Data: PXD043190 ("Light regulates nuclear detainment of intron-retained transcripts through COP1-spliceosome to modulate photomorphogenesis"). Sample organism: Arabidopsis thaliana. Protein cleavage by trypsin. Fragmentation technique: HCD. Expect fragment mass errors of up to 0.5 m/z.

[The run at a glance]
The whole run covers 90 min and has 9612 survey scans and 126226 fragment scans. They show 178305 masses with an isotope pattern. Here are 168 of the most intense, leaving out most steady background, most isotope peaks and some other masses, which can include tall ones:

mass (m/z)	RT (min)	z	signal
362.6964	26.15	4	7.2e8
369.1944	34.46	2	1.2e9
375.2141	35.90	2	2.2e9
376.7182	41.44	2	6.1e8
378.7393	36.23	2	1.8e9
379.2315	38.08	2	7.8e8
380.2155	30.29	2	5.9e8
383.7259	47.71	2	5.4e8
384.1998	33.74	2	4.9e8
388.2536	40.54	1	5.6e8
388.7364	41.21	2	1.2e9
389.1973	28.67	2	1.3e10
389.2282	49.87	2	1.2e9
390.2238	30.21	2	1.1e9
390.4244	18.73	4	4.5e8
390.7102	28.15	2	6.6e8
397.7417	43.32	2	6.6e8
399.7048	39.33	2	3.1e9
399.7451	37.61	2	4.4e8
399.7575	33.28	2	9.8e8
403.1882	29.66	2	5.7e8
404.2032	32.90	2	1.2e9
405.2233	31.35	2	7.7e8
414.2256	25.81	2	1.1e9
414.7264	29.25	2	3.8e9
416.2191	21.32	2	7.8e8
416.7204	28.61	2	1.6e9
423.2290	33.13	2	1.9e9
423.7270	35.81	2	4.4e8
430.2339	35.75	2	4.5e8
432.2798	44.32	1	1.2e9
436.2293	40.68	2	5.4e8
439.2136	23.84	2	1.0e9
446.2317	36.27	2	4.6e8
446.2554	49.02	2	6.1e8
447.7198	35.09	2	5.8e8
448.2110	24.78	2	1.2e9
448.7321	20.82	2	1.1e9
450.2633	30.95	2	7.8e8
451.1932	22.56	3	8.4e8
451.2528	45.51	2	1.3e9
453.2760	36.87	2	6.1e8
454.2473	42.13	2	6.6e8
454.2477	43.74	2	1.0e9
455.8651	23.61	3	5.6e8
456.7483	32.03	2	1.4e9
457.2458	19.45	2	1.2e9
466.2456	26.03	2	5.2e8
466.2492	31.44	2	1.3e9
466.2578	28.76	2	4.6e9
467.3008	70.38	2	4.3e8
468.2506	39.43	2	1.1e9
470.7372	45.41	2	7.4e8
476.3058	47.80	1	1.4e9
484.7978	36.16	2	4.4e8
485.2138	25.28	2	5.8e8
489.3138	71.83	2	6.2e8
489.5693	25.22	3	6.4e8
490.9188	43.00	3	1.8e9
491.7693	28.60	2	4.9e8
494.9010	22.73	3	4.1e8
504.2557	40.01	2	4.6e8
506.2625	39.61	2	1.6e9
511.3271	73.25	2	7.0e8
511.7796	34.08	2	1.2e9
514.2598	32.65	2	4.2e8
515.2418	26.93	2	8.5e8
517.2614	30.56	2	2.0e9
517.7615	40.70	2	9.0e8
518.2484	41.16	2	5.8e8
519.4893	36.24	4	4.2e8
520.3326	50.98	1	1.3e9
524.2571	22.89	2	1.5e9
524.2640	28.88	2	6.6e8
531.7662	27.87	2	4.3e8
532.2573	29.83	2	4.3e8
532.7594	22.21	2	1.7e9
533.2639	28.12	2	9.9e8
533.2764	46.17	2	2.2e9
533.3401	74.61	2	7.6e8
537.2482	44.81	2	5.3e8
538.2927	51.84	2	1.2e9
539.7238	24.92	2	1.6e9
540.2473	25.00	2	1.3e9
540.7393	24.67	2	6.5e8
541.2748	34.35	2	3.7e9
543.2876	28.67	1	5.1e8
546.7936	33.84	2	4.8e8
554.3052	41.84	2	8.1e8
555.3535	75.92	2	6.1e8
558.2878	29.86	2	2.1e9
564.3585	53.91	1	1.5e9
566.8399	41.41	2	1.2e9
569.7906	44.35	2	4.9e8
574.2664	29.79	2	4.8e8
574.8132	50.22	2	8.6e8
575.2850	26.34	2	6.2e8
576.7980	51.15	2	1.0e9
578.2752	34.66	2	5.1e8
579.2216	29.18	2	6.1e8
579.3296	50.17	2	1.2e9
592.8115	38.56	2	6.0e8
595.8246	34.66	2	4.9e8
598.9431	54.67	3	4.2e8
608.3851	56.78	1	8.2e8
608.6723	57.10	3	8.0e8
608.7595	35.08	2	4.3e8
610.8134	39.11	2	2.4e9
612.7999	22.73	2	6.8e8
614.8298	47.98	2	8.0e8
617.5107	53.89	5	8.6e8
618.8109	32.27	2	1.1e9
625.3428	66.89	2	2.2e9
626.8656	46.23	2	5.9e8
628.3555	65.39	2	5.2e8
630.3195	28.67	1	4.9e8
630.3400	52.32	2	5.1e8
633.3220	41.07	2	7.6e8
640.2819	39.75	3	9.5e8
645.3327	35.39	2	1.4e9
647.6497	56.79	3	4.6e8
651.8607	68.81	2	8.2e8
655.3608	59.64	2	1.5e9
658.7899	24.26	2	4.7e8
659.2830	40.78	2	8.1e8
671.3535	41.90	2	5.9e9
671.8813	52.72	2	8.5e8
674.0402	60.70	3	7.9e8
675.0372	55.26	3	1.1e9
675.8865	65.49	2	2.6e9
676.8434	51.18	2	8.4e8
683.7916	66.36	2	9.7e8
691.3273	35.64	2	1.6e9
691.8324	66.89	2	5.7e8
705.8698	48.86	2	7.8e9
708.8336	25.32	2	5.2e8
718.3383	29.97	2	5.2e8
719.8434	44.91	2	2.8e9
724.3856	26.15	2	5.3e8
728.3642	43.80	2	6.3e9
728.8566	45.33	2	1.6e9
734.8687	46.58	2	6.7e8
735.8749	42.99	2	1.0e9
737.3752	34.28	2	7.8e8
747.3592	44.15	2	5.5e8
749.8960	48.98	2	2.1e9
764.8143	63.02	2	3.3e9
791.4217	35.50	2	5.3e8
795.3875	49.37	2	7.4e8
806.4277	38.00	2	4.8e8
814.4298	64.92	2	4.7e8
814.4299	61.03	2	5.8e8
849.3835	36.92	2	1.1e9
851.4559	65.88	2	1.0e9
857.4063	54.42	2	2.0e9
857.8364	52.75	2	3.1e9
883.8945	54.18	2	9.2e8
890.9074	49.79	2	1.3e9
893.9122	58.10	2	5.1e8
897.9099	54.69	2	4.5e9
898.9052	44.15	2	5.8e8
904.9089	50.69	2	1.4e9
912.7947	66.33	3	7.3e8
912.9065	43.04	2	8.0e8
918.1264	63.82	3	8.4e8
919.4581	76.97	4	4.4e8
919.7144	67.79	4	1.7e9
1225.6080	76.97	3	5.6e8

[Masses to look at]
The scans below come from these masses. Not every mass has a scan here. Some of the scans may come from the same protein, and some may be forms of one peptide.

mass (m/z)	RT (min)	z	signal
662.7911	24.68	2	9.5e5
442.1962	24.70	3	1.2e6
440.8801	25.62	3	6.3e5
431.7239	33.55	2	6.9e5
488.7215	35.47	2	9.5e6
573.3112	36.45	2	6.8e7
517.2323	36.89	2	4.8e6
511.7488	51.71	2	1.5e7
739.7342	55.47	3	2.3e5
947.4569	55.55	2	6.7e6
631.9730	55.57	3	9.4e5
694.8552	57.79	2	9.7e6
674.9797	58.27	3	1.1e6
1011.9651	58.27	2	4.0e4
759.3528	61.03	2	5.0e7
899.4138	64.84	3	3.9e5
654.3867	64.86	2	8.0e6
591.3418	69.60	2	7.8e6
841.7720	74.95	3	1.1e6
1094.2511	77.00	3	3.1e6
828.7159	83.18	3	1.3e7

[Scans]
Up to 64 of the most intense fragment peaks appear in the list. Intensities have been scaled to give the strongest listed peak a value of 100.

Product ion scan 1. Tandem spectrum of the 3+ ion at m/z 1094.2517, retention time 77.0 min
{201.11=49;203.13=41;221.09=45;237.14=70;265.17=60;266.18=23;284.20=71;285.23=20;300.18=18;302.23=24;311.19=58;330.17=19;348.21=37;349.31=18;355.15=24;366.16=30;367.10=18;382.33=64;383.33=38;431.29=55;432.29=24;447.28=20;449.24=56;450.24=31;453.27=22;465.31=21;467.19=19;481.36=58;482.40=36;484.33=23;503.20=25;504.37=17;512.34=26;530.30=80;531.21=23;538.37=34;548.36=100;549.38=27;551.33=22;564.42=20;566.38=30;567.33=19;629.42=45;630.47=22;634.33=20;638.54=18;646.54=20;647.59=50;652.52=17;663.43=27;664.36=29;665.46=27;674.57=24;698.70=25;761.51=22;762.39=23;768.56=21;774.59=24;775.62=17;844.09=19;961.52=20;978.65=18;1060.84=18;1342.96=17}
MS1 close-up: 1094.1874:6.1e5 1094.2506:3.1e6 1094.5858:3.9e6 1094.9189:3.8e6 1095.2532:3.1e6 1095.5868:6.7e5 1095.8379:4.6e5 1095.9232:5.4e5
Marked peaks: y2 +TT (221.09); y7 (664.36); b2 +TY (265.17); b3 +T (366.16); b4 +T (467.19); b5 +V (566.38); b7 +VP (762.39); y3-H2O (302.23); b3-H2O (348.21); b4-H2O (449.24); b5-H2O (548.36); a2 (237.14)
First choice: TYTTVVPVNAVSLSPLLNHVVLGGGQDASAVTT
Match probability: 0.90
Not ruled out: n/a
Source protein: Eukaryotic translation initiation factor 3 subunit I (TIF3I1, Q38884)

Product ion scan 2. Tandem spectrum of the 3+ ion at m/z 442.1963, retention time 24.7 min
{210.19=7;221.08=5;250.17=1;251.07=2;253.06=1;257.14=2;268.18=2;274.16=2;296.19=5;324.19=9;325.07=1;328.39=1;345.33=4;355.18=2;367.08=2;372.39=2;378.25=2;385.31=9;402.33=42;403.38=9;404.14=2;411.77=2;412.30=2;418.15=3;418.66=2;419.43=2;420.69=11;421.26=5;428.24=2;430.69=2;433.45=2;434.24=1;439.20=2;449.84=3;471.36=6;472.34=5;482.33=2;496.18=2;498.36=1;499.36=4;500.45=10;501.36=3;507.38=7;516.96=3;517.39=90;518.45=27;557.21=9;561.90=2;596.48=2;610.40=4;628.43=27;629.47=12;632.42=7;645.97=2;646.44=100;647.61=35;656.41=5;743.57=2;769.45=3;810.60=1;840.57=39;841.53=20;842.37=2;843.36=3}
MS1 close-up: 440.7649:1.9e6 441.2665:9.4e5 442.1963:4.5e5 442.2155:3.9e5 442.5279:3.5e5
Marked peaks: y3 +QDR (418.15); y4 +V (517.39); y5 +D (632.42); y6 +H (769.45); y6(2+) (385.31); y7(2+) +E (449.84); y8(2+) +D (507.38); y9(2+) +V (557.21)
First choice: DPVDEHDVQDR
Match probability: 0.99
Not ruled out: n/a
Source protein: Probable carboxylesterase 4, mitochondrial (CXE4, Q9FX93)

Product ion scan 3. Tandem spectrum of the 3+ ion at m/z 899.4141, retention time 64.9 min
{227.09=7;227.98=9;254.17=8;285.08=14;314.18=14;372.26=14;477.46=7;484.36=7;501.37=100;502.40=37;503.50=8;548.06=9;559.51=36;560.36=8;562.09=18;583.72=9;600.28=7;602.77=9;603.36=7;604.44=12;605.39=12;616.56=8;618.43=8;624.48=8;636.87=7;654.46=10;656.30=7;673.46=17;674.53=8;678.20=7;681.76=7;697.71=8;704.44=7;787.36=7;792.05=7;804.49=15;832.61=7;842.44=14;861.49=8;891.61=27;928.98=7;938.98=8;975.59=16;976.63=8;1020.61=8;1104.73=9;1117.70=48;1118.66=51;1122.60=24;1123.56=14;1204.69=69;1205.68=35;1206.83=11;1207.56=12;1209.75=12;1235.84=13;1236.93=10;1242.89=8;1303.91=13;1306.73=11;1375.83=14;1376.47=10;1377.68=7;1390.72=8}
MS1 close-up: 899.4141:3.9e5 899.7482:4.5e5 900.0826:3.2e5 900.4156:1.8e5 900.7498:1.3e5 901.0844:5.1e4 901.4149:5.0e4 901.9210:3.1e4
Marked peaks: y5 (501.37); y6 +D (616.56); y7 +G (673.46); y8 +M (804.49); y9 +S (891.61); y10 +E (1020.61); y11 +P (1117.70); y11(2+) (559.51); y12 +S (1204.69); y12(2+) (602.77); y14 +SV (1390.72); y17(2+) +FLA (861.49); b3 +FHS (372.26); b8 (975.59); b9 +F (1122.60); b9(2+) (562.09); b10 +L (1235.84); b10(2+) (618.43); b11 +A (1306.73); b12(2+) +S (697.71); y5-NH3 (484.36); b7-H2O (842.44); a7 (832.61); y5 13C (502.40); y7 13C (674.53); b8 13C (976.63); b9 13C (1123.56); y12 13C (1205.68); b10 13C (1236.93)
First choice: FHSPEYVDFLASVSPESMGDPSAAR
Match probability: 0.99
Not ruled out: n/a
Source protein: hypothetical protein (AT9943_LOCUS22923, A0A7G2FIF1)

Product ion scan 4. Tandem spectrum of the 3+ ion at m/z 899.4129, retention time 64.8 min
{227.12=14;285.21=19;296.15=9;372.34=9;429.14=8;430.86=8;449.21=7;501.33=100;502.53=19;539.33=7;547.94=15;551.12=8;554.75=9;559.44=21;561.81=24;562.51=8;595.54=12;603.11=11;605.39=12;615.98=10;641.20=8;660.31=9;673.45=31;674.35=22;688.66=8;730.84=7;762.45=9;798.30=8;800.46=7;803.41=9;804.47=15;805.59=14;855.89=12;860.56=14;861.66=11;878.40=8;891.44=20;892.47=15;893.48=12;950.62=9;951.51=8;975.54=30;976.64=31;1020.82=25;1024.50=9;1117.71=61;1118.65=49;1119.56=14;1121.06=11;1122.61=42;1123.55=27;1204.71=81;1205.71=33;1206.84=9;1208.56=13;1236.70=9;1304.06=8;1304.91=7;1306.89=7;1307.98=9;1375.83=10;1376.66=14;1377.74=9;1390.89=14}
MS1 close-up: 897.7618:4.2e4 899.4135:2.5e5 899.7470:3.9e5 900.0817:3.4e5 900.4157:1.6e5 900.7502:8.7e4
The same precursor as scan 3 and at about the same time. The peaks in common include scan 3's y7, y8, y9, y11, y11(2+), y12, y12(2+) and y14.
Marked peaks: y5 (501.33); y7 +GD (673.45); y8 +M (804.47); y9 +S (891.44); y11 +PE (1117.71); y11(2+) (559.44); y12 +S (1204.71); y12(2+) (603.11); y14 +SV (1390.89); b2 +FH (285.21); b3 +S (372.34); b7 (860.56); b7(2+) (430.86); b8 +D (975.54); b9 +F (1122.61); b9(2+) (561.81); b11 +LA (1306.89); b12-H2O (1375.83); b12-H2O(2+) (688.66); y5 13C (502.53); y11 13C (1118.65); b9 13C (1123.55); y12 13C (1205.71)
First choice: FHSPEYVDFLASVSPESMGDPSAAR
Match probability: 0.99
Not ruled out: n/a
Source protein: hypothetical protein (AT9943_LOCUS22923, A0A7G2FIF1)

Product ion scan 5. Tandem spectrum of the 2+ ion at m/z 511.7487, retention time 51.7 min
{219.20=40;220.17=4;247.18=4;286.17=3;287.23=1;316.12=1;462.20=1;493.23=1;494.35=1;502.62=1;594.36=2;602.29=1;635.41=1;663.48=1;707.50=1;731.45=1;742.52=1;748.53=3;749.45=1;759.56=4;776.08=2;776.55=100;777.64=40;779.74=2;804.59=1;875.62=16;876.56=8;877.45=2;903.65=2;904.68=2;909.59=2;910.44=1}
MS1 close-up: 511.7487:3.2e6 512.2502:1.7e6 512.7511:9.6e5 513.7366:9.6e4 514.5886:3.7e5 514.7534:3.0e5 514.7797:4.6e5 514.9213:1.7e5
Marked peaks: none
First choice: no peptide assigned

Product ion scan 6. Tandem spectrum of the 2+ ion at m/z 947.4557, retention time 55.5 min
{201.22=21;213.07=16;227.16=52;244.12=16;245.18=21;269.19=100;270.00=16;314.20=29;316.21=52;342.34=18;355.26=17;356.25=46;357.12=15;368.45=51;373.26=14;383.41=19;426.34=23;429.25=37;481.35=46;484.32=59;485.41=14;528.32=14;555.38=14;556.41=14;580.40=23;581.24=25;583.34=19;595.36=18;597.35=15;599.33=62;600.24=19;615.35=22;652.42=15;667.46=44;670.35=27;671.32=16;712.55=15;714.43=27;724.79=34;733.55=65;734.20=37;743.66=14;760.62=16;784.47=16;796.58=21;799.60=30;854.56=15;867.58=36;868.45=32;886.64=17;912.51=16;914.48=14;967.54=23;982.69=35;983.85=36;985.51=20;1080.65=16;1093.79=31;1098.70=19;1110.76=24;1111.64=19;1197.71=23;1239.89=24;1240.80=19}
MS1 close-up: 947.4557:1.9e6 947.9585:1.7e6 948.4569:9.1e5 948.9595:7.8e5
Marked peaks: y2 +LH (269.19); y3 +V (368.45); y4 +L (481.35); y5 +V (580.40); y6 +S (667.46); y7 +E (796.58); y8 +A (867.58); y9 +D (982.69); y10 +Q (1110.76); y13(2+) +PEE (733.55); b3 +IAE (314.20); b4 +D (429.25); b7 +PEE (784.47); b8 +Q (912.51); y10 13C (1111.64)
First choice: IAEDPEEQDAESVLVLH
Match probability: 0.99
Not ruled out: n/a
Source protein: Eukaryotic translation initiation factor 3 subunit I (TIF3I1, Q38884)

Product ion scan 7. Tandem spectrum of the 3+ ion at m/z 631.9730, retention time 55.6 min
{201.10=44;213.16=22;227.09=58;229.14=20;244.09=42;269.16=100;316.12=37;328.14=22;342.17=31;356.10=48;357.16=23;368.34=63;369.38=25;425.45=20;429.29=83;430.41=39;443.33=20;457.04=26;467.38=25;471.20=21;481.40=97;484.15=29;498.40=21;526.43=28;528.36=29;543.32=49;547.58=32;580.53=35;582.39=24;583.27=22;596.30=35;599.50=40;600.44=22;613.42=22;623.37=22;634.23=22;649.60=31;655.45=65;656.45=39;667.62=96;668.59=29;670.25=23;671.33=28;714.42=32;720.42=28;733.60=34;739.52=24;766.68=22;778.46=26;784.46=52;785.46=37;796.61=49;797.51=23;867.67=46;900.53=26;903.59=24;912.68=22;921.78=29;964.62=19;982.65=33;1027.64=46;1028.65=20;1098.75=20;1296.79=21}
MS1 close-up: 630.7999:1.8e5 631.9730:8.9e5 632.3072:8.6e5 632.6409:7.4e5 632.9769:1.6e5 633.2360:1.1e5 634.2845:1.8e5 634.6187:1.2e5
Same neutral mass as scan 6, at another charge and at about the same time. The peaks in common include scan 6's y3, y4, y5, y6, y7, y8, y9 and y13(2+).
Marked peaks: y2 +LH (269.16); y3 +V (368.34); y4 +L (481.40); y5 +V (580.53); y6 +S (667.62); y7 +E (796.61); y8 +A (867.67); y9 +D (982.65); y13(2+) (733.60); b4 (429.29); b5 +P (526.43); b6 +E (655.45); b7 +E (784.46); b8(2+) +Q (457.04); b9 +D (1027.64); y8-H2O(2+) (425.45); y9-H2O (964.62); a5 (498.40); y6 13C (668.59); y7 13C (797.51); b9 13C (1028.65)
First choice: IAEDPEEQDAESVLVLH
Match probability: 0.99
Not ruled out: n/a
Source protein: Eukaryotic translation initiation factor 3 subunit I (TIF3I1, Q38884)

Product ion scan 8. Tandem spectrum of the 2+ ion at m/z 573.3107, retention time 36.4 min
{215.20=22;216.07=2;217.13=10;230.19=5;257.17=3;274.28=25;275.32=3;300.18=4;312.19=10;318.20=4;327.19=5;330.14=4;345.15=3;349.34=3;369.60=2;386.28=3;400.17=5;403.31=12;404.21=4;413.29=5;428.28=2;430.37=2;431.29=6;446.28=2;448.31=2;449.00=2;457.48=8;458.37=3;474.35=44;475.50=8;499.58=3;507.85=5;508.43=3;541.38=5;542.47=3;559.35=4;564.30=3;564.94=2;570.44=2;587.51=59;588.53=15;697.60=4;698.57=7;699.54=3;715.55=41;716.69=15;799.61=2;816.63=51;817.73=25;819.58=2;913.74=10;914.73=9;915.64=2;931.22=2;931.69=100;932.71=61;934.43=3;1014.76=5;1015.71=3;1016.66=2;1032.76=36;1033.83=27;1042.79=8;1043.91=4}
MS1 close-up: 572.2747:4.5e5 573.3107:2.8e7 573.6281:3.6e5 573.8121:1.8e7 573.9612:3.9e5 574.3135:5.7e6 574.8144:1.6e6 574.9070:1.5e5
Marked peaks: y2 +VR (274.28); y3 +E (403.31); y4 +A (474.35); y5 +L (587.51); y6 +Q (715.55); y7 +T (816.63); y8 +D (931.69); y9 +T (1032.76); b2 +LT (215.20); b4 +DT (431.29); b5 +Q (559.35); y2-NH3 (257.17); y3-NH3 (386.28); y5-NH3 (570.44); y6-H2O (697.60); y6-NH3 (698.57); y7-NH3 (799.61); b3-H2O (312.19); b4-H2O (413.29); b5-H2O (541.38); y3 13C (404.21); y4 13C (475.50); y5 13C (588.53); y6-NH3 13C (699.54); y6 13C (716.69); y7 13C (817.73); y8 13C (932.71); y9 13C (1033.83)
First choice: LTDTQLAEVR
Match probability: 0.99
Not ruled out: n/a
Source protein: ATP synthase subunit delta, chloroplastic (ATPD, Q9SSS9)

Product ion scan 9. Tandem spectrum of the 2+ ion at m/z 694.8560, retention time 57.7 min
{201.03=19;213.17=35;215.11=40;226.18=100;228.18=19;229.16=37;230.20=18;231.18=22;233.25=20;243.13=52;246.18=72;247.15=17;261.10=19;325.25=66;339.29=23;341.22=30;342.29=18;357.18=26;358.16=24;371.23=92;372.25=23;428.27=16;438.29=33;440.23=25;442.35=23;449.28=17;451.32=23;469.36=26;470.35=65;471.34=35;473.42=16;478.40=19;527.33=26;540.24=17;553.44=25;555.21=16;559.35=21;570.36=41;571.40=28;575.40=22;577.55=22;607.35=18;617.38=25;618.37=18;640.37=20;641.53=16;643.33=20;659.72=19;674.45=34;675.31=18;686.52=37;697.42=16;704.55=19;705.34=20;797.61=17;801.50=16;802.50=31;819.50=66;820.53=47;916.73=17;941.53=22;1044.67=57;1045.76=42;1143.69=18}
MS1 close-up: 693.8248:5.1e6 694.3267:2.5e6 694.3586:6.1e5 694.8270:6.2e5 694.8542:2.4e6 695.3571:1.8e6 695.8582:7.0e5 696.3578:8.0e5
Marked peaks: y2 +LN (246.18); y4 +QV (473.42); y5 +P (570.36); b2 +LE (243.13); b3 +Q (371.23); b4 +V (470.35); b5 +F (617.38); b7 +SD (819.50); b9 +PQ (1044.67); b10 +V (1143.69); y2-H2O (228.18); b7-H2O (801.50); a2 (215.11); a4 (442.35); b3 13C (372.25); b9 13C (1045.76)
First choice: LEQVFSDPQVLN
Match probability: 0.99
Not ruled out: n/a
Source protein: ATP synthase subunit delta, chloroplastic (ATPD, Q9SSS9)

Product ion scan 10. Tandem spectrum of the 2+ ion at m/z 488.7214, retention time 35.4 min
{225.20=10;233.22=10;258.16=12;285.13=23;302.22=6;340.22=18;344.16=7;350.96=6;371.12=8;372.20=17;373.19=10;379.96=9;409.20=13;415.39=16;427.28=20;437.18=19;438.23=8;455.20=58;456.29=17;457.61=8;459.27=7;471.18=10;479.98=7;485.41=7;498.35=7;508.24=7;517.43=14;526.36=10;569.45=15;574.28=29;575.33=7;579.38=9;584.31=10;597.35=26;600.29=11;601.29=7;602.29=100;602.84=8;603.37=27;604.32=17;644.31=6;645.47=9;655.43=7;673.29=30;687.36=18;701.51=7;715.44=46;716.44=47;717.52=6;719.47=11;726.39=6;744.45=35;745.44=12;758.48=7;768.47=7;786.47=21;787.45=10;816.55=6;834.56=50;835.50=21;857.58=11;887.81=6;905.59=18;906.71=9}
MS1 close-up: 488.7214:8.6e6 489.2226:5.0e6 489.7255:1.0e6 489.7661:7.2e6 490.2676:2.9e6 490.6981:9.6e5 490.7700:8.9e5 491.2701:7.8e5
Marked peaks: y2 +LT (233.22); y4 +HF (517.43); y6 +DS (719.47); y7 +D (834.56); y8 +A (905.59); b3 +AAD (258.16); b6 +DSH (597.35); b7 +F (744.45); b8 +L (857.58); y6-H2O (701.51); y7-H2O (816.55); b6-H2O (579.38); b7-H2O (726.39); a7 (716.44); precursor-H2O(2+) (479.98); b7 13C (745.44); y7 13C (835.50); y8 13C (906.71)
First choice: AADDSHFLT
Match probability: 0.99
Not ruled out: n/a
Source protein: Eukaryotic translation initiation factor 3 subunit I (TIF3I1, Q38884)

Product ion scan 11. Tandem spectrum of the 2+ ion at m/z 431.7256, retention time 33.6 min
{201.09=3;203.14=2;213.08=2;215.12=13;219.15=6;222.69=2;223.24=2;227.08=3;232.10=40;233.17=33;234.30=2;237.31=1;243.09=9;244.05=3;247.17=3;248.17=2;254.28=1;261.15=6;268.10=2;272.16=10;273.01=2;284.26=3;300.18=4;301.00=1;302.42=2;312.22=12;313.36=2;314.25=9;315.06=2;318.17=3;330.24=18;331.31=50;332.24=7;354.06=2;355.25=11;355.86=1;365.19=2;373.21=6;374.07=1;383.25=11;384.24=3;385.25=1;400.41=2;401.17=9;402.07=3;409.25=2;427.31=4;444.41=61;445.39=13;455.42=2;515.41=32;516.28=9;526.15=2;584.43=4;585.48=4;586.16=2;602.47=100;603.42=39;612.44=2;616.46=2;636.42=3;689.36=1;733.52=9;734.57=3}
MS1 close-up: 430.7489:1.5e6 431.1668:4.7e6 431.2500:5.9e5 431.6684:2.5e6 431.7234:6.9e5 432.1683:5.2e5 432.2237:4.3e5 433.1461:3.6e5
Marked peaks: y2 +GR (232.10); y3 +V (331.31); y4 +L (444.41); y5 +A (515.41); y6 +S (602.47); y7 +M (733.52); b2 +EM (261.15); y2-NH3 (215.12); y3-NH3 (314.25); y4-NH3 (427.31); y6-H2O (584.43); b2-H2O (243.09); b3-H2O (330.24); b4-H2O (401.17); y4 13C (445.39); y5 13C (516.28); y6 13C (603.42); y7 13C (734.57)
First choice: EMSALVGR
Match probability: 0.99
Not ruled out: n/a
Source protein: Probable methyltransferase PMT1 (At3g23300, Q8H118)

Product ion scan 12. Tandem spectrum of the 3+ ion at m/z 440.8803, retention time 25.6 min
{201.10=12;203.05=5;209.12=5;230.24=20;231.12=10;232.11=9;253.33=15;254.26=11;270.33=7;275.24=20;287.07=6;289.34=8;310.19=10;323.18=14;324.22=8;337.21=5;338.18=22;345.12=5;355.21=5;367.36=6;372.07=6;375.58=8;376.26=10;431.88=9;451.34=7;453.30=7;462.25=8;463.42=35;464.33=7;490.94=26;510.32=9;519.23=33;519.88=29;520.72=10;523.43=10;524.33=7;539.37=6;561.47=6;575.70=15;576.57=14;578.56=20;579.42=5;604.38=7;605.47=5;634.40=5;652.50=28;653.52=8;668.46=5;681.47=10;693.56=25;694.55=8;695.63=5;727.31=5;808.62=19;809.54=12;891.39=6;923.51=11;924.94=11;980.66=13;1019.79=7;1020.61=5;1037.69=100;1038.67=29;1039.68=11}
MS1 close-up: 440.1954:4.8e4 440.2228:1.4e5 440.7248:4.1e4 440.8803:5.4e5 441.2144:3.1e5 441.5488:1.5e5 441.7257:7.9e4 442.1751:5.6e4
Marked peaks: y4 (463.42); y5 +D (578.56); y6 +D (693.56); y7 +D (808.62); y8 +D (923.51); y9 +G (980.66); y9(2+) (490.94); y10 +G (1037.69); y10(2+) (519.23); y12(2+) +GL (604.38); y5-NH3 (561.47); y4 13C (464.33); y5 13C (579.42); y6 13C (694.55); y7 13C (809.54); y10 13C (1038.67)
First choice: LGLGGDDDDSTKK
Match probability: 0.99
Not ruled out: n/a
Source protein: Probable methyltransferase PMT1 (At3g23300, Q8H118)

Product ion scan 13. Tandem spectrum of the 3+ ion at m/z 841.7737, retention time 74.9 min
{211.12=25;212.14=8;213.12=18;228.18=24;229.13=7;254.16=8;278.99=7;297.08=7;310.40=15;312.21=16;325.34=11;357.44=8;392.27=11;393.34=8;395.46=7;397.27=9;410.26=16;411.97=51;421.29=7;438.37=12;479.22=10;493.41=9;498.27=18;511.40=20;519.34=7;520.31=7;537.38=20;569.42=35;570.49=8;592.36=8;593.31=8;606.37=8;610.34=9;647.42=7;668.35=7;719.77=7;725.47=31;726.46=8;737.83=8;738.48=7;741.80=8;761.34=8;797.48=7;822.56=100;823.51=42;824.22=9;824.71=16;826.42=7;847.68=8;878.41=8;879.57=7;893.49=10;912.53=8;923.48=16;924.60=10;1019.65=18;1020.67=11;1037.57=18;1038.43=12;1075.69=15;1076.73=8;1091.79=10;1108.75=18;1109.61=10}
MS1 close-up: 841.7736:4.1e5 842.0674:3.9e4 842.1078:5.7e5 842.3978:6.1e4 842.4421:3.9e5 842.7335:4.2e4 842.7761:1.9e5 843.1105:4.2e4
Marked peaks: y2 +GH (213.12); y3 +V (312.21); y5 +AD (498.27); y6 +A (569.42); y7 +V (668.35); y8 +G (725.47); y9 +P (822.56); y9(2+) (411.97); y10 +T (923.48); y11 +N (1037.57); y12 +A (1108.75); b2 +LN (228.18); b3 +P (325.34); b4 +L (438.37); b5 +V (537.38); y11-H2O (1019.65); b4-NH3 (421.29); b5-NH3 (520.31); b6-H2O (606.37); b9-H2O (893.49); y6 13C (570.49); y8 13C (726.46); y9 13C (823.51); y10 13C (924.60); y11-H2O 13C (1020.67); y11 13C (1038.43); y12 13C (1109.61)
First choice: LNPLVSSLSLYDIANTPGVAADVGH
Match probability: 0.99
Not ruled out: n/a
Source protein: Malate dehydrogenase 1, mitochondrial (At1g53240, Q9ZP06) (or a close relative)

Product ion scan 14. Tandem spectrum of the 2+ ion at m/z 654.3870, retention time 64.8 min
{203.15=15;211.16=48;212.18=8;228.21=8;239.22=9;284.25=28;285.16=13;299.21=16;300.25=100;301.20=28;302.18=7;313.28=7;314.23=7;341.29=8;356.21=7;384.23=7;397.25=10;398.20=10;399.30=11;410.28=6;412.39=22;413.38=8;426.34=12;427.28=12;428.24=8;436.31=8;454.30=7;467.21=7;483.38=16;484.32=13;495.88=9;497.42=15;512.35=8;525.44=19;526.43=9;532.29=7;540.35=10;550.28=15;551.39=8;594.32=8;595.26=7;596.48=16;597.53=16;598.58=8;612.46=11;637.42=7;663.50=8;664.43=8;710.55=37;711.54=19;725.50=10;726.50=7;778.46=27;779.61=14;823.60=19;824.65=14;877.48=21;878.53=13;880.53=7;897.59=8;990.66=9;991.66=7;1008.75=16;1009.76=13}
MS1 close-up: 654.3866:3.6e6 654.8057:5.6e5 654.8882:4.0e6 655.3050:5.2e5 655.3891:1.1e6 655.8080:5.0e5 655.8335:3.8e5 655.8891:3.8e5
Marked peaks: y2 +LA (203.15); y3 +P (300.25); b3 +VAI (284.25); b4 +L (397.25); b5 +G (454.30); b6 +A (525.44); b7 +A (596.48); b9 +GG (710.55); b10 +I (823.60); b11 +G (880.53); b12 +Q (1008.75); y4-H2O (410.28); y7-H2O (637.42); b5-H2O (436.31); b12-H2O (990.66); a5 (426.34); a6 (497.42); b9 13C (711.54); b12 13C (1009.76)
First choice: VAILGAAGGIGQPLA
Match probability: 0.99
Not ruled out: n/a
Source protein: Malate dehydrogenase 1, mitochondrial (At1g53240, Q9ZP06) (or a close relative)

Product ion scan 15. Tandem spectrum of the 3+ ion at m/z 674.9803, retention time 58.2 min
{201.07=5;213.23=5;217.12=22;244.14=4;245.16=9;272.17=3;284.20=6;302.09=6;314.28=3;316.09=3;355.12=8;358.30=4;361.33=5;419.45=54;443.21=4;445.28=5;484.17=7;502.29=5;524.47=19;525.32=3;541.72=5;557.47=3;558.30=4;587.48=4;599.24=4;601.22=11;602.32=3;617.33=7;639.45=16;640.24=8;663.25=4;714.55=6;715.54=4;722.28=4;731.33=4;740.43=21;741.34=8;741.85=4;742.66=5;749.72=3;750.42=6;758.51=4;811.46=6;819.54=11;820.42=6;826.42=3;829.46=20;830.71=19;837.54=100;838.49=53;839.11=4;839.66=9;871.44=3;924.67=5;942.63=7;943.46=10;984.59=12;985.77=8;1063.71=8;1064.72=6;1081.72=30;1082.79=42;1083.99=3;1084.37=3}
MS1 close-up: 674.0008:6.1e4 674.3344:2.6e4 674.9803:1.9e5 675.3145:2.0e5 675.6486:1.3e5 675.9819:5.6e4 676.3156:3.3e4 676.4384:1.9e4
Marked peaks: y3 +ADR (361.33); y4 +Y (524.47); y5 +D (639.45); y6 +T (740.43); y7 +P (837.54); y7(2+) (419.45); y8 +F (984.59); y9 +P (1081.72); b2 +IV (213.23); b7 (714.55); b8 +D (829.46); b9 +L (942.63); y7-H2O (819.54); b8-H2O (811.46); a3 (314.28); a6 (557.47); y4 13C (525.32); y6 13C (741.34); y7-H2O 13C (820.42); y7 13C (838.49); y8 13C (985.77)
First choice: IVEGDAEDLPFPTDYADR
Match probability: 0.99
Not ruled out: n/a
Source protein: 2-methyl-6-phytyl-1,4-hydroquinone methyltransferase, chloroplastic (VTE3, Q9LY74)

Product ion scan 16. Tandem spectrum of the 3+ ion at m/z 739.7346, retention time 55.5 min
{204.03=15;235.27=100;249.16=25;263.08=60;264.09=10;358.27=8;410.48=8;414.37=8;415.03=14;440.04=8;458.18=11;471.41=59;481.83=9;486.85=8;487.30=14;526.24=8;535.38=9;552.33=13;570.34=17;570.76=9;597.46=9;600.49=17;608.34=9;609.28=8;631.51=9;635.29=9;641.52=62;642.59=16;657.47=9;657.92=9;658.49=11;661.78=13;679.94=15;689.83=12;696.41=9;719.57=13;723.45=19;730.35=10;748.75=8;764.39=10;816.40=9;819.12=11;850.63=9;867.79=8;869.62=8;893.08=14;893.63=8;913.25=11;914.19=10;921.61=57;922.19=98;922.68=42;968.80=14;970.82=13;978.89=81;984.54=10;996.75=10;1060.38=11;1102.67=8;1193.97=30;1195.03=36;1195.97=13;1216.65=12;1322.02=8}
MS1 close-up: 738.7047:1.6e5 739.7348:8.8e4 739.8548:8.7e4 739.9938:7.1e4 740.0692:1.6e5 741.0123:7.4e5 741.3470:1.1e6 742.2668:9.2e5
Marked peaks: y2 +GK (204.03); y4 +PI (414.37); y5 +G (471.41); y6 +V (570.34); y7 +A (641.52); y9 +EV (869.62); y12 +PIN (1193.97); y12(2+) (597.46); y13 +K (1322.02); y13(2+) (661.78); y17(2+) (893.08); y18(2+) +G (921.61); b2 +VY (263.08); y8-NH3 (723.45); b3-H2O (358.27); b7-NH3 (764.39); b11-H2O (1216.65); a2 (235.27); y6-H2O or b10-H2O(2+) (552.33); y7 13C (642.59)
First choice: VYIGSFNDKPINEVAVGPIGK
Match probability: 0.99
Not ruled out: n/a
Source protein: EH domain-containing protein 2 (EHD2, B3LF48)

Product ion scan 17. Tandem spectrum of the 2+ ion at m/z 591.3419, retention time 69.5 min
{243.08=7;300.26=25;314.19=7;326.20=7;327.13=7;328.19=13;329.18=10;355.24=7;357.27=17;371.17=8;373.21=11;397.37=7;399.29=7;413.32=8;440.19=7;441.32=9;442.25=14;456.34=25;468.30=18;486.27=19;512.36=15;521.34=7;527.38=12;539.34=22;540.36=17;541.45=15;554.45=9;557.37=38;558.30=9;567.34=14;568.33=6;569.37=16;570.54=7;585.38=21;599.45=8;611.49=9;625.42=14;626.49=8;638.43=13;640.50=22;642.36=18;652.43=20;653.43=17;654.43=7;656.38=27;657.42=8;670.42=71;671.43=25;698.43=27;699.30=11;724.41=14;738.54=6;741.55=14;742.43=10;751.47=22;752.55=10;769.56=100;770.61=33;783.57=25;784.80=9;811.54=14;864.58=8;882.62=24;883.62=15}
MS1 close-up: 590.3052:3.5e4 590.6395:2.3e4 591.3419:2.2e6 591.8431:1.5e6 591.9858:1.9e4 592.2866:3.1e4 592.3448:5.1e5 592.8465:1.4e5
Marked peaks: y3 +IPA (300.26); y4 +I (413.32); y5 +V (512.36); y6 +L (625.42); y8 +AD (811.54); b3 +ALE (314.19); b4 +G (371.17); b5 +A (442.25); b6 +D (557.37); b7 +L (670.42); b8 +V (769.56); b9 +I (882.62); b6-H2O (539.34); b7-H2O (652.43); b8-H2O (751.47); b9-H2O (864.58); b6 13C (558.30); b7 13C (671.43); b8-H2O 13C (752.55); b8 13C (770.61); b9 13C (883.62)
First choice: ALEGADLVIIPA
Match probability: 0.99
Not ruled out: n/a
Source protein: Malate dehydrogenase 1, mitochondrial (At1g53240, Q9ZP06) (or a close relative)

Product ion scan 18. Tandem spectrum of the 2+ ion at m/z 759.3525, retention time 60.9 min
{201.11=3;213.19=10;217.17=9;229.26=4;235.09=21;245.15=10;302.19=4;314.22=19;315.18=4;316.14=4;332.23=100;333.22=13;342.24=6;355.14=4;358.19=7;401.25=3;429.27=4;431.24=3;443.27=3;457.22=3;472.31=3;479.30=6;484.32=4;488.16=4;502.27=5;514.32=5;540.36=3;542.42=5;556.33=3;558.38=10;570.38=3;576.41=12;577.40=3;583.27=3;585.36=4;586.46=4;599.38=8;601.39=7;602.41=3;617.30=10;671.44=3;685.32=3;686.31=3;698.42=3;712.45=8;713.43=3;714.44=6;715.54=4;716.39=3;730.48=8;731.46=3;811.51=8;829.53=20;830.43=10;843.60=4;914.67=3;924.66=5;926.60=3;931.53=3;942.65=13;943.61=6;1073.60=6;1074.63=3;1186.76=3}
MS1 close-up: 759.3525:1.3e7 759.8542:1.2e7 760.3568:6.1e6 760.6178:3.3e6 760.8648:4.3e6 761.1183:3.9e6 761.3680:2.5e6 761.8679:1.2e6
Against scan 15, this peptide measures about 505.23 Da lighter. The peaks in common include that scan's b2, b7, b8 and b9. Shifted by that mass: that scan's y6 to 235.09 (y2 here), y7 to 332.23 (y3 here), y8 to 479.30 (y4 here), y9 to 576.41 (y5 here).
Marked peaks: y2 +TD (235.09); y3 +P (332.23); y4 +F (479.30); y5 +P (576.41); b2 +IV (213.19); b3 +E (342.24); b5 +GD (514.32); b6 +A (585.36); b7 +E (714.44); b8 +D (829.53); b9 +L (942.65); b11 +PF (1186.76); y2-H2O (217.17); y5-H2O (558.38); y6-H2O (671.44); b8-H2O (811.51); a3 or y3-H2O (314.22); y5 13C (577.40); b7 13C (715.54); b8 13C (830.43); b9 13C (943.61)
First choice: IVEGDAEDLPFPTD
Match probability: 0.99
Not ruled out: n/a
Source protein: 2-methyl-6-phytyl-1,4-hydroquinone methyltransferase, chloroplastic (VTE3, Q9LY74)

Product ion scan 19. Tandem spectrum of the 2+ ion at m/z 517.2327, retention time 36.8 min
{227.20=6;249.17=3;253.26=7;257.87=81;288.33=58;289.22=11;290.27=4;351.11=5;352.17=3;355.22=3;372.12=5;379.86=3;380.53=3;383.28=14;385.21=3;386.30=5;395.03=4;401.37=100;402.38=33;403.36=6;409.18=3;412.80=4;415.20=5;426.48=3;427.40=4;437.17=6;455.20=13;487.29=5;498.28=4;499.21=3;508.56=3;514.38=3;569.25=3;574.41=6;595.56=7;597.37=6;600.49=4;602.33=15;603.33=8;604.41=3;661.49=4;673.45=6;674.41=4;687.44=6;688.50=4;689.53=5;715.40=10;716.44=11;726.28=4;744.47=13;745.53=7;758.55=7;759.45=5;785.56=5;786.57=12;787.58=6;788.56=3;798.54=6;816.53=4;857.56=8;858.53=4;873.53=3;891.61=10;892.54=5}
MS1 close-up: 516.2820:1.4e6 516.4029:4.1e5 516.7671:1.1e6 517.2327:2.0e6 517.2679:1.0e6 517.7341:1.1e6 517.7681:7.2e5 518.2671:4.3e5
Against scan 10, the neutral mass is about 57.02 Da heavier. Recurring here: scan 10's b6, b7 and b8. Moved by the same mass: that scan's y4 to 574.41 (y5 here), y7 to 891.61 (y8 here).
Marked peaks: y5 (574.41); y6 +S (661.49); y8 +DD (891.61); b6 (597.37); b7 +F (744.47); b8 +L (857.56); y7-H2O (758.55); y8-H2O (873.53); b4-H2O (355.22); a7 (716.44); b7 13C (745.53); y7-H2O 13C (759.45); b8 13C (858.53); y8 13C (892.54)
First choice: AADDSHFLTG
Match probability: 0.99
Not ruled out: n/a
Source protein: Eukaryotic translation initiation factor 3 subunit I (TIF3I1, Q38884)

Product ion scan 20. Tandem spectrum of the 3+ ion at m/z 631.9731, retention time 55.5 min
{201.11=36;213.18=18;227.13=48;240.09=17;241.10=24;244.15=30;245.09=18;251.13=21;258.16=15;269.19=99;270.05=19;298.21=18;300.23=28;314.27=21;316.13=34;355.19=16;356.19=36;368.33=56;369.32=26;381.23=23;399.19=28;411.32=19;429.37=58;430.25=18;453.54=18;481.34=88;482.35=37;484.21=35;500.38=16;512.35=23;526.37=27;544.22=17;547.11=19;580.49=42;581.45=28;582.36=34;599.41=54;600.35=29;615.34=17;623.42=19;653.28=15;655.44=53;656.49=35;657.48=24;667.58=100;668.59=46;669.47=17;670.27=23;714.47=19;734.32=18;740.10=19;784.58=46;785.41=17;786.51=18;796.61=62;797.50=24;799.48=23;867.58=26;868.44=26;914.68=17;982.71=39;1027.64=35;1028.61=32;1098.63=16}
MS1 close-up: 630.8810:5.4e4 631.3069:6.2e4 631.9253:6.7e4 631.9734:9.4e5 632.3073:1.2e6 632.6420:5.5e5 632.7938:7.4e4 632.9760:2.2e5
The same precursor as scan 7 and at about the same time. Shared peaks include that scan's y2, y3, y4, y5, y6, y7, y8 and y9.
Marked peaks: y2 +LH (269.19); y3 +V (368.33); y4 +L (481.34); y5 +V (580.49); y6 +S (667.58); y7 +E (796.61); y8 +A (867.58); y9 +D (982.71); b3 +IAE (314.27); b4 +D (429.37); b5 +P (526.37); b6 +E (655.44); b7 +E (784.58); b9 +QD (1027.64); b10 +A (1098.63); y10-H2O(2+) (547.11); b4-H2O (411.32); b4 13C (430.25); y4 13C (482.35); y6 13C (668.59); b7 13C (785.41); y7 13C (797.50)
First choice: IAEDPEEQDAESVLVLH
Match probability: 0.99
Not ruled out: n/a
Source protein: Eukaryotic translation initiation factor 3 subunit I (TIF3I1, Q38884)

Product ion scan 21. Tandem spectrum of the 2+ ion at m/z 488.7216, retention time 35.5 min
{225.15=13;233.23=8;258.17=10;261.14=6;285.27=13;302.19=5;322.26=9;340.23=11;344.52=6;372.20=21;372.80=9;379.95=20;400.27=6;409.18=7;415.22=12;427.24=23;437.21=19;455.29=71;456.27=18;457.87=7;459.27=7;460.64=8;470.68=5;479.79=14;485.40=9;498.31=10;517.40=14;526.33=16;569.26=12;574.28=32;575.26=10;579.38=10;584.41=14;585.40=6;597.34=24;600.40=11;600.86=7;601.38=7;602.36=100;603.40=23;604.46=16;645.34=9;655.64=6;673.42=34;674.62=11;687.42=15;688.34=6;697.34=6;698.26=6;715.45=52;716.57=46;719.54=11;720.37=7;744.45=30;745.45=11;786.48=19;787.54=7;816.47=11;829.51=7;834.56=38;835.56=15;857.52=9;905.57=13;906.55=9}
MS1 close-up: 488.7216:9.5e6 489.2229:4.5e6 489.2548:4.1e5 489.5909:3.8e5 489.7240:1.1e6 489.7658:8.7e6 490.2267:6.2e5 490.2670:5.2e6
Same precursor as scan 10 and at about the same time. Recurring here: scan 10's b6, b7, b8, y2, y4, y6, y7 and y8.
Marked peaks: y2 +LT (233.23); y4 +HF (517.40); y5 +S (604.46); y6 +D (719.54); y7 +D (834.56); y8 +A (905.57); b3 +AAD (258.17); b6 +DSH (597.34); b7 +F (744.45); b8 +L (857.52); y7-H2O (816.47); b6-H2O (579.38); a8 (829.51); precursor-H2O(2+) (479.79); b7 13C (745.45); y7 13C (835.56); y8 13C (906.55)
First choice: AADDSHFLT
Match probability: 0.99
Not ruled out: n/a
Source protein: Eukaryotic translation initiation factor 3 subunit I (TIF3I1, Q38884)

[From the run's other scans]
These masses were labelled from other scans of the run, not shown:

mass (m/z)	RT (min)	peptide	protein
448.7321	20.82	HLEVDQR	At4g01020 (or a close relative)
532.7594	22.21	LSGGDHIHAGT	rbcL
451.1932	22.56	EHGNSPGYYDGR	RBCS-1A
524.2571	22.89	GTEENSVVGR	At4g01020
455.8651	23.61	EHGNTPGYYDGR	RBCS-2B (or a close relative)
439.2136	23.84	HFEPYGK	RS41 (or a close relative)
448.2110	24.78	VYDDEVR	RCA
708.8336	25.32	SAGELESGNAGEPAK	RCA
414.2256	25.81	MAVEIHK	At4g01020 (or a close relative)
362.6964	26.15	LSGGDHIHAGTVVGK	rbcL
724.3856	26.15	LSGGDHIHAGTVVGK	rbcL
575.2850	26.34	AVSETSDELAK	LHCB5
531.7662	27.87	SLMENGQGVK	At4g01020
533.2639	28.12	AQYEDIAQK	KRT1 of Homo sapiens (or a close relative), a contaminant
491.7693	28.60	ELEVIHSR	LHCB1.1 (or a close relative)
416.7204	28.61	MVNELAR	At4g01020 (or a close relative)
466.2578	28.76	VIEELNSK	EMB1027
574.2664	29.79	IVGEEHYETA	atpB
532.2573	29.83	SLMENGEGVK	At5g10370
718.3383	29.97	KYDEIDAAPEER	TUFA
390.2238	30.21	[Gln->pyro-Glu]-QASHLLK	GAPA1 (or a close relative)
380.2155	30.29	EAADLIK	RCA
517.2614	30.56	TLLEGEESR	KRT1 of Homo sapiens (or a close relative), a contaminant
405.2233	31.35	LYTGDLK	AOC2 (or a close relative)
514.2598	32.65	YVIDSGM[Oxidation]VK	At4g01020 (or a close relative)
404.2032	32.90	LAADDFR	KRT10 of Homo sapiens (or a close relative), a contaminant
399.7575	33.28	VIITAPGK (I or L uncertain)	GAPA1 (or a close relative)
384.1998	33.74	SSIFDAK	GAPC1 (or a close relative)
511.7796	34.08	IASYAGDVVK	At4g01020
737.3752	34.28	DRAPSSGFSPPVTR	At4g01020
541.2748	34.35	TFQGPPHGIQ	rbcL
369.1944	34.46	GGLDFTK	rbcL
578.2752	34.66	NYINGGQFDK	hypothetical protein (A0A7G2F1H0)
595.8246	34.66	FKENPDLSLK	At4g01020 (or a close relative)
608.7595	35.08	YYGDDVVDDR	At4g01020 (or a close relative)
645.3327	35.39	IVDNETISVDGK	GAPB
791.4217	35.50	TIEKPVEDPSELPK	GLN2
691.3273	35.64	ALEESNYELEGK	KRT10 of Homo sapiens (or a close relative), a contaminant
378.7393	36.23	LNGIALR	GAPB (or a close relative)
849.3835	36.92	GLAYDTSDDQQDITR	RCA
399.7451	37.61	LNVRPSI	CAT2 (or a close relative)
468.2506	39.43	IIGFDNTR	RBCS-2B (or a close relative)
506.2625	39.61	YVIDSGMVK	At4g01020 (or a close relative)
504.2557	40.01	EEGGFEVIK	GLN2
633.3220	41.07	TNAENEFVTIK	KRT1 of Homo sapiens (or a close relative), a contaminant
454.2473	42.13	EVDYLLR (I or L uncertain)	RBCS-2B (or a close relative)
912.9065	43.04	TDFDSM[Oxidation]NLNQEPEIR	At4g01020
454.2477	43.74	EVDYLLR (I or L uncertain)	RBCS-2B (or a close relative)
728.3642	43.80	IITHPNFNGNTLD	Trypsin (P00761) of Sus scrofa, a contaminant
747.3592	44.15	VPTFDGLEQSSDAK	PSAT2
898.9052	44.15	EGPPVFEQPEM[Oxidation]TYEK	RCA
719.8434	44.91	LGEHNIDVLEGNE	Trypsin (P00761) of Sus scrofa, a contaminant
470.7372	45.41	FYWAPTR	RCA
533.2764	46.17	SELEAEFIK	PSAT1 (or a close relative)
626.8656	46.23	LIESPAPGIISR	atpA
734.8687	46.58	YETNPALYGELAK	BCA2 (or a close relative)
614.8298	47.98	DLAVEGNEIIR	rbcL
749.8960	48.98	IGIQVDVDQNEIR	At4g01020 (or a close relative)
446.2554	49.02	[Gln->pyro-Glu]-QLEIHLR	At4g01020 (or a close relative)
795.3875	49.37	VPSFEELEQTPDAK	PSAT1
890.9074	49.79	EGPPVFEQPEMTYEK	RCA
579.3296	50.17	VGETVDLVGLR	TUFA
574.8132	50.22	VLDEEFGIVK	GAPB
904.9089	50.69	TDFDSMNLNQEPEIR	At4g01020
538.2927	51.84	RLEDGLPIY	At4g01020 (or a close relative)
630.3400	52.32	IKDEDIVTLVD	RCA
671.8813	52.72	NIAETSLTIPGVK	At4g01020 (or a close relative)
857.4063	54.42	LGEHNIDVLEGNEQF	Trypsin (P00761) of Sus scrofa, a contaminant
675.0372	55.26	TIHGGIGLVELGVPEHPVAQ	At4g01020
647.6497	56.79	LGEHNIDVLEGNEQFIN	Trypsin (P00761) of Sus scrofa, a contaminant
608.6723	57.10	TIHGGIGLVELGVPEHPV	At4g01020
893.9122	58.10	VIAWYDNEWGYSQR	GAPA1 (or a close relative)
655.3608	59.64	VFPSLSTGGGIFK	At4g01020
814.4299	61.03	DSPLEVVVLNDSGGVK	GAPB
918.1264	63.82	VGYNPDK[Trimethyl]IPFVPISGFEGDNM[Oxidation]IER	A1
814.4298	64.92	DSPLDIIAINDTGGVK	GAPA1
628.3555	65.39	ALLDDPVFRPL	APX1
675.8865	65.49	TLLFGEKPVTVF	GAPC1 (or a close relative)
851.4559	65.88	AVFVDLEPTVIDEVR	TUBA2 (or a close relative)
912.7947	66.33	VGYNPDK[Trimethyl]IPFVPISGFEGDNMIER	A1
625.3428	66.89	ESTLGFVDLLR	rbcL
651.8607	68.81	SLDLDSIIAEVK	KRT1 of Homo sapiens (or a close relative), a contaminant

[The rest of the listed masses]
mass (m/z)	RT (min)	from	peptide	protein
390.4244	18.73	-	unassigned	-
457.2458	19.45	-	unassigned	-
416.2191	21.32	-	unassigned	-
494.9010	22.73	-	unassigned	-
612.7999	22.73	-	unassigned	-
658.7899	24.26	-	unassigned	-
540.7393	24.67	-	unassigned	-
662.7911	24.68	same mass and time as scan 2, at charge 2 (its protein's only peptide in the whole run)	DPVDEHDVQDR	CXE4 (rests on one peptide)
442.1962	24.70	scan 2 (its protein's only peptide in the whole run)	DPVDEHDVQDR	CXE4 (rests on one peptide)
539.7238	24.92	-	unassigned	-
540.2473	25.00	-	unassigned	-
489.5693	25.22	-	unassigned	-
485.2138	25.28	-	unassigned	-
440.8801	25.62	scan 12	LGLGGDDDDSTKK	At3g23300
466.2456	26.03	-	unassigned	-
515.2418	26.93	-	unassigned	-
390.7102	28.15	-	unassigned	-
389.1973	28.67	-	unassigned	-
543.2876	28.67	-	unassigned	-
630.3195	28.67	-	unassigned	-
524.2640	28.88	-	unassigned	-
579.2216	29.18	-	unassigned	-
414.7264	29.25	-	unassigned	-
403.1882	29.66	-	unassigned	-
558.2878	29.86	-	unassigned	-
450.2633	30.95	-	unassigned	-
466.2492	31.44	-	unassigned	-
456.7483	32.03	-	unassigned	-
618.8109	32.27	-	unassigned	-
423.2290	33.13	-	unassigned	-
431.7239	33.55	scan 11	EMSALVGR	At3g23300
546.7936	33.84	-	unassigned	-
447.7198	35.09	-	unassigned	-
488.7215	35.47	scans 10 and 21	AADDSHFLT	TIF3I1
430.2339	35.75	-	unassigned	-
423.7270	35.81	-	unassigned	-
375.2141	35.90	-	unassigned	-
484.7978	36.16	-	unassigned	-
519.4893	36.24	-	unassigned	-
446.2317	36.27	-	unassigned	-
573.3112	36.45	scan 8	LTDTQLAEVR	ATPD
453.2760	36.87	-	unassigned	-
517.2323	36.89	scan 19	AADDSHFLTG	TIF3I1
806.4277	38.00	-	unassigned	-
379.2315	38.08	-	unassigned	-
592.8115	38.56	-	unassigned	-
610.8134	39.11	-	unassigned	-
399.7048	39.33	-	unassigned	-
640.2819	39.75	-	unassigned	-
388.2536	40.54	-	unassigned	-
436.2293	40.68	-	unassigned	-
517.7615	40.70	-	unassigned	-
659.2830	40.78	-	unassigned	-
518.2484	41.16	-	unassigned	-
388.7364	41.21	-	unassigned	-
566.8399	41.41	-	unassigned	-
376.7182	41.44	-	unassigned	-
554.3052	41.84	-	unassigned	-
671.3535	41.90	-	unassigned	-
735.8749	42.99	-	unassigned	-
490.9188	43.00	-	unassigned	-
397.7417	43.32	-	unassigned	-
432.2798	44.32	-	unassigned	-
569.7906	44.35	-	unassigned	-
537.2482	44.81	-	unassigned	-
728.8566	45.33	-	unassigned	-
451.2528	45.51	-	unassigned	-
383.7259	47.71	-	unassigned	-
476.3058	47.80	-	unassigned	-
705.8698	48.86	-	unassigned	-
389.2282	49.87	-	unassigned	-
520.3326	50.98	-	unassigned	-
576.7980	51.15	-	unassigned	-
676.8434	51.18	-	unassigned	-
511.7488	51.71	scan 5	unassigned	-
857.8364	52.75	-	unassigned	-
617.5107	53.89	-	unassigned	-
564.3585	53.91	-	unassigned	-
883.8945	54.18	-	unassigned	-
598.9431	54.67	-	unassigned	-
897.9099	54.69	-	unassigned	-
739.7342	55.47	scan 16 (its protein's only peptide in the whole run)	VYIGSFNDKPINEVAVGPIGK	EHD2 (rests on one peptide)
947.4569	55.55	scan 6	IAEDPEEQDAESVLVLH	TIF3I1
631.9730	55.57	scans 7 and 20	IAEDPEEQDAESVLVLH	TIF3I1
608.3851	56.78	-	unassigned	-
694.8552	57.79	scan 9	LEQVFSDPQVLN	ATPD
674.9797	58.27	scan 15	IVEGDAEDLPFPTDYADR	VTE3
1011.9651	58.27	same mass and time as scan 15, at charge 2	IVEGDAEDLPFPTDYADR	VTE3
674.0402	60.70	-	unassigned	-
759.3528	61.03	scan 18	IVEGDAEDLPFPTD	VTE3
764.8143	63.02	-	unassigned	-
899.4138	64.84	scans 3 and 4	FHSPEYVDFLASVSPESMGDPSAAR	hypothetical protein (A0A7G2FIF1)
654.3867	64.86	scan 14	VAILGAAGGIGQPLA	At1g53240 (or a close relative)
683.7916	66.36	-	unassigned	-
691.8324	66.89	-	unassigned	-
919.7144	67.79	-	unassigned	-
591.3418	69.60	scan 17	ALEGADLVIIPA	At1g53240 (or a close relative)
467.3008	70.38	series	probably a PEG-type polymer or detergent, in a series 44.026 Da apart in neutral mass	-
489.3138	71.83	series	probably a PEG-type polymer or detergent, in a series 44.026 Da apart in neutral mass	-
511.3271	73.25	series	probably a PEG-type polymer or detergent, in a series 44.026 Da apart in neutral mass	-
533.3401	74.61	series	probably a PEG-type polymer or detergent, in a series 44.026 Da apart in neutral mass	-
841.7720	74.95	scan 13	LNPLVSSLSLYDIANTPGVAADVGH	At1g53240 (or a close relative)
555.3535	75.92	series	probably a PEG-type polymer or detergent, in a series 44.026 Da apart in neutral mass	-
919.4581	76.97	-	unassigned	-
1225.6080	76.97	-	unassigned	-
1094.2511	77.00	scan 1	TYTTVVPVNAVSLSPLLNHVVLGGGQDASAVTT	TIF3I1
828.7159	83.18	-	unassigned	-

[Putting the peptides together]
- Scans 1, 6, 7, 10, 19, 20 and 21: 4 peptides of Eukaryotic translation initiation factor 3 subunit I (TIF3I1, Q38884). These scans cover residues 127-143, 202-211 and 230-262 of its 328 residues.
- Scans 8 and 9: 2 peptides of ATP synthase subunit delta, chloroplastic (ATPD, Q9SSS9). These scans cover residues 79-90 and 149-158 of its 234 residues.
- Scans 11 and 12: 2 peptides of Probable methyltransferase PMT1 (At3g23300, Q8H118). These scans cover residues 45-57 and 328-335 of its 611 residues.
- Scans 13, 14 and 17: 3 peptides of Malate dehydrogenase 1, mitochondrial (At1g53240, Q9ZP06). These scans cover residues 32-46, 51-75 and 94-105 of its 341 residues. Each could also come from a close relative.
- Scans 15 and 18: 2 peptides of 2-methyl-6-phytyl-1,4-hydroquinone methyltransferase, chloroplastic (VTE3, Q9LY74). These scans cover residues 161-178 of its 338 residues.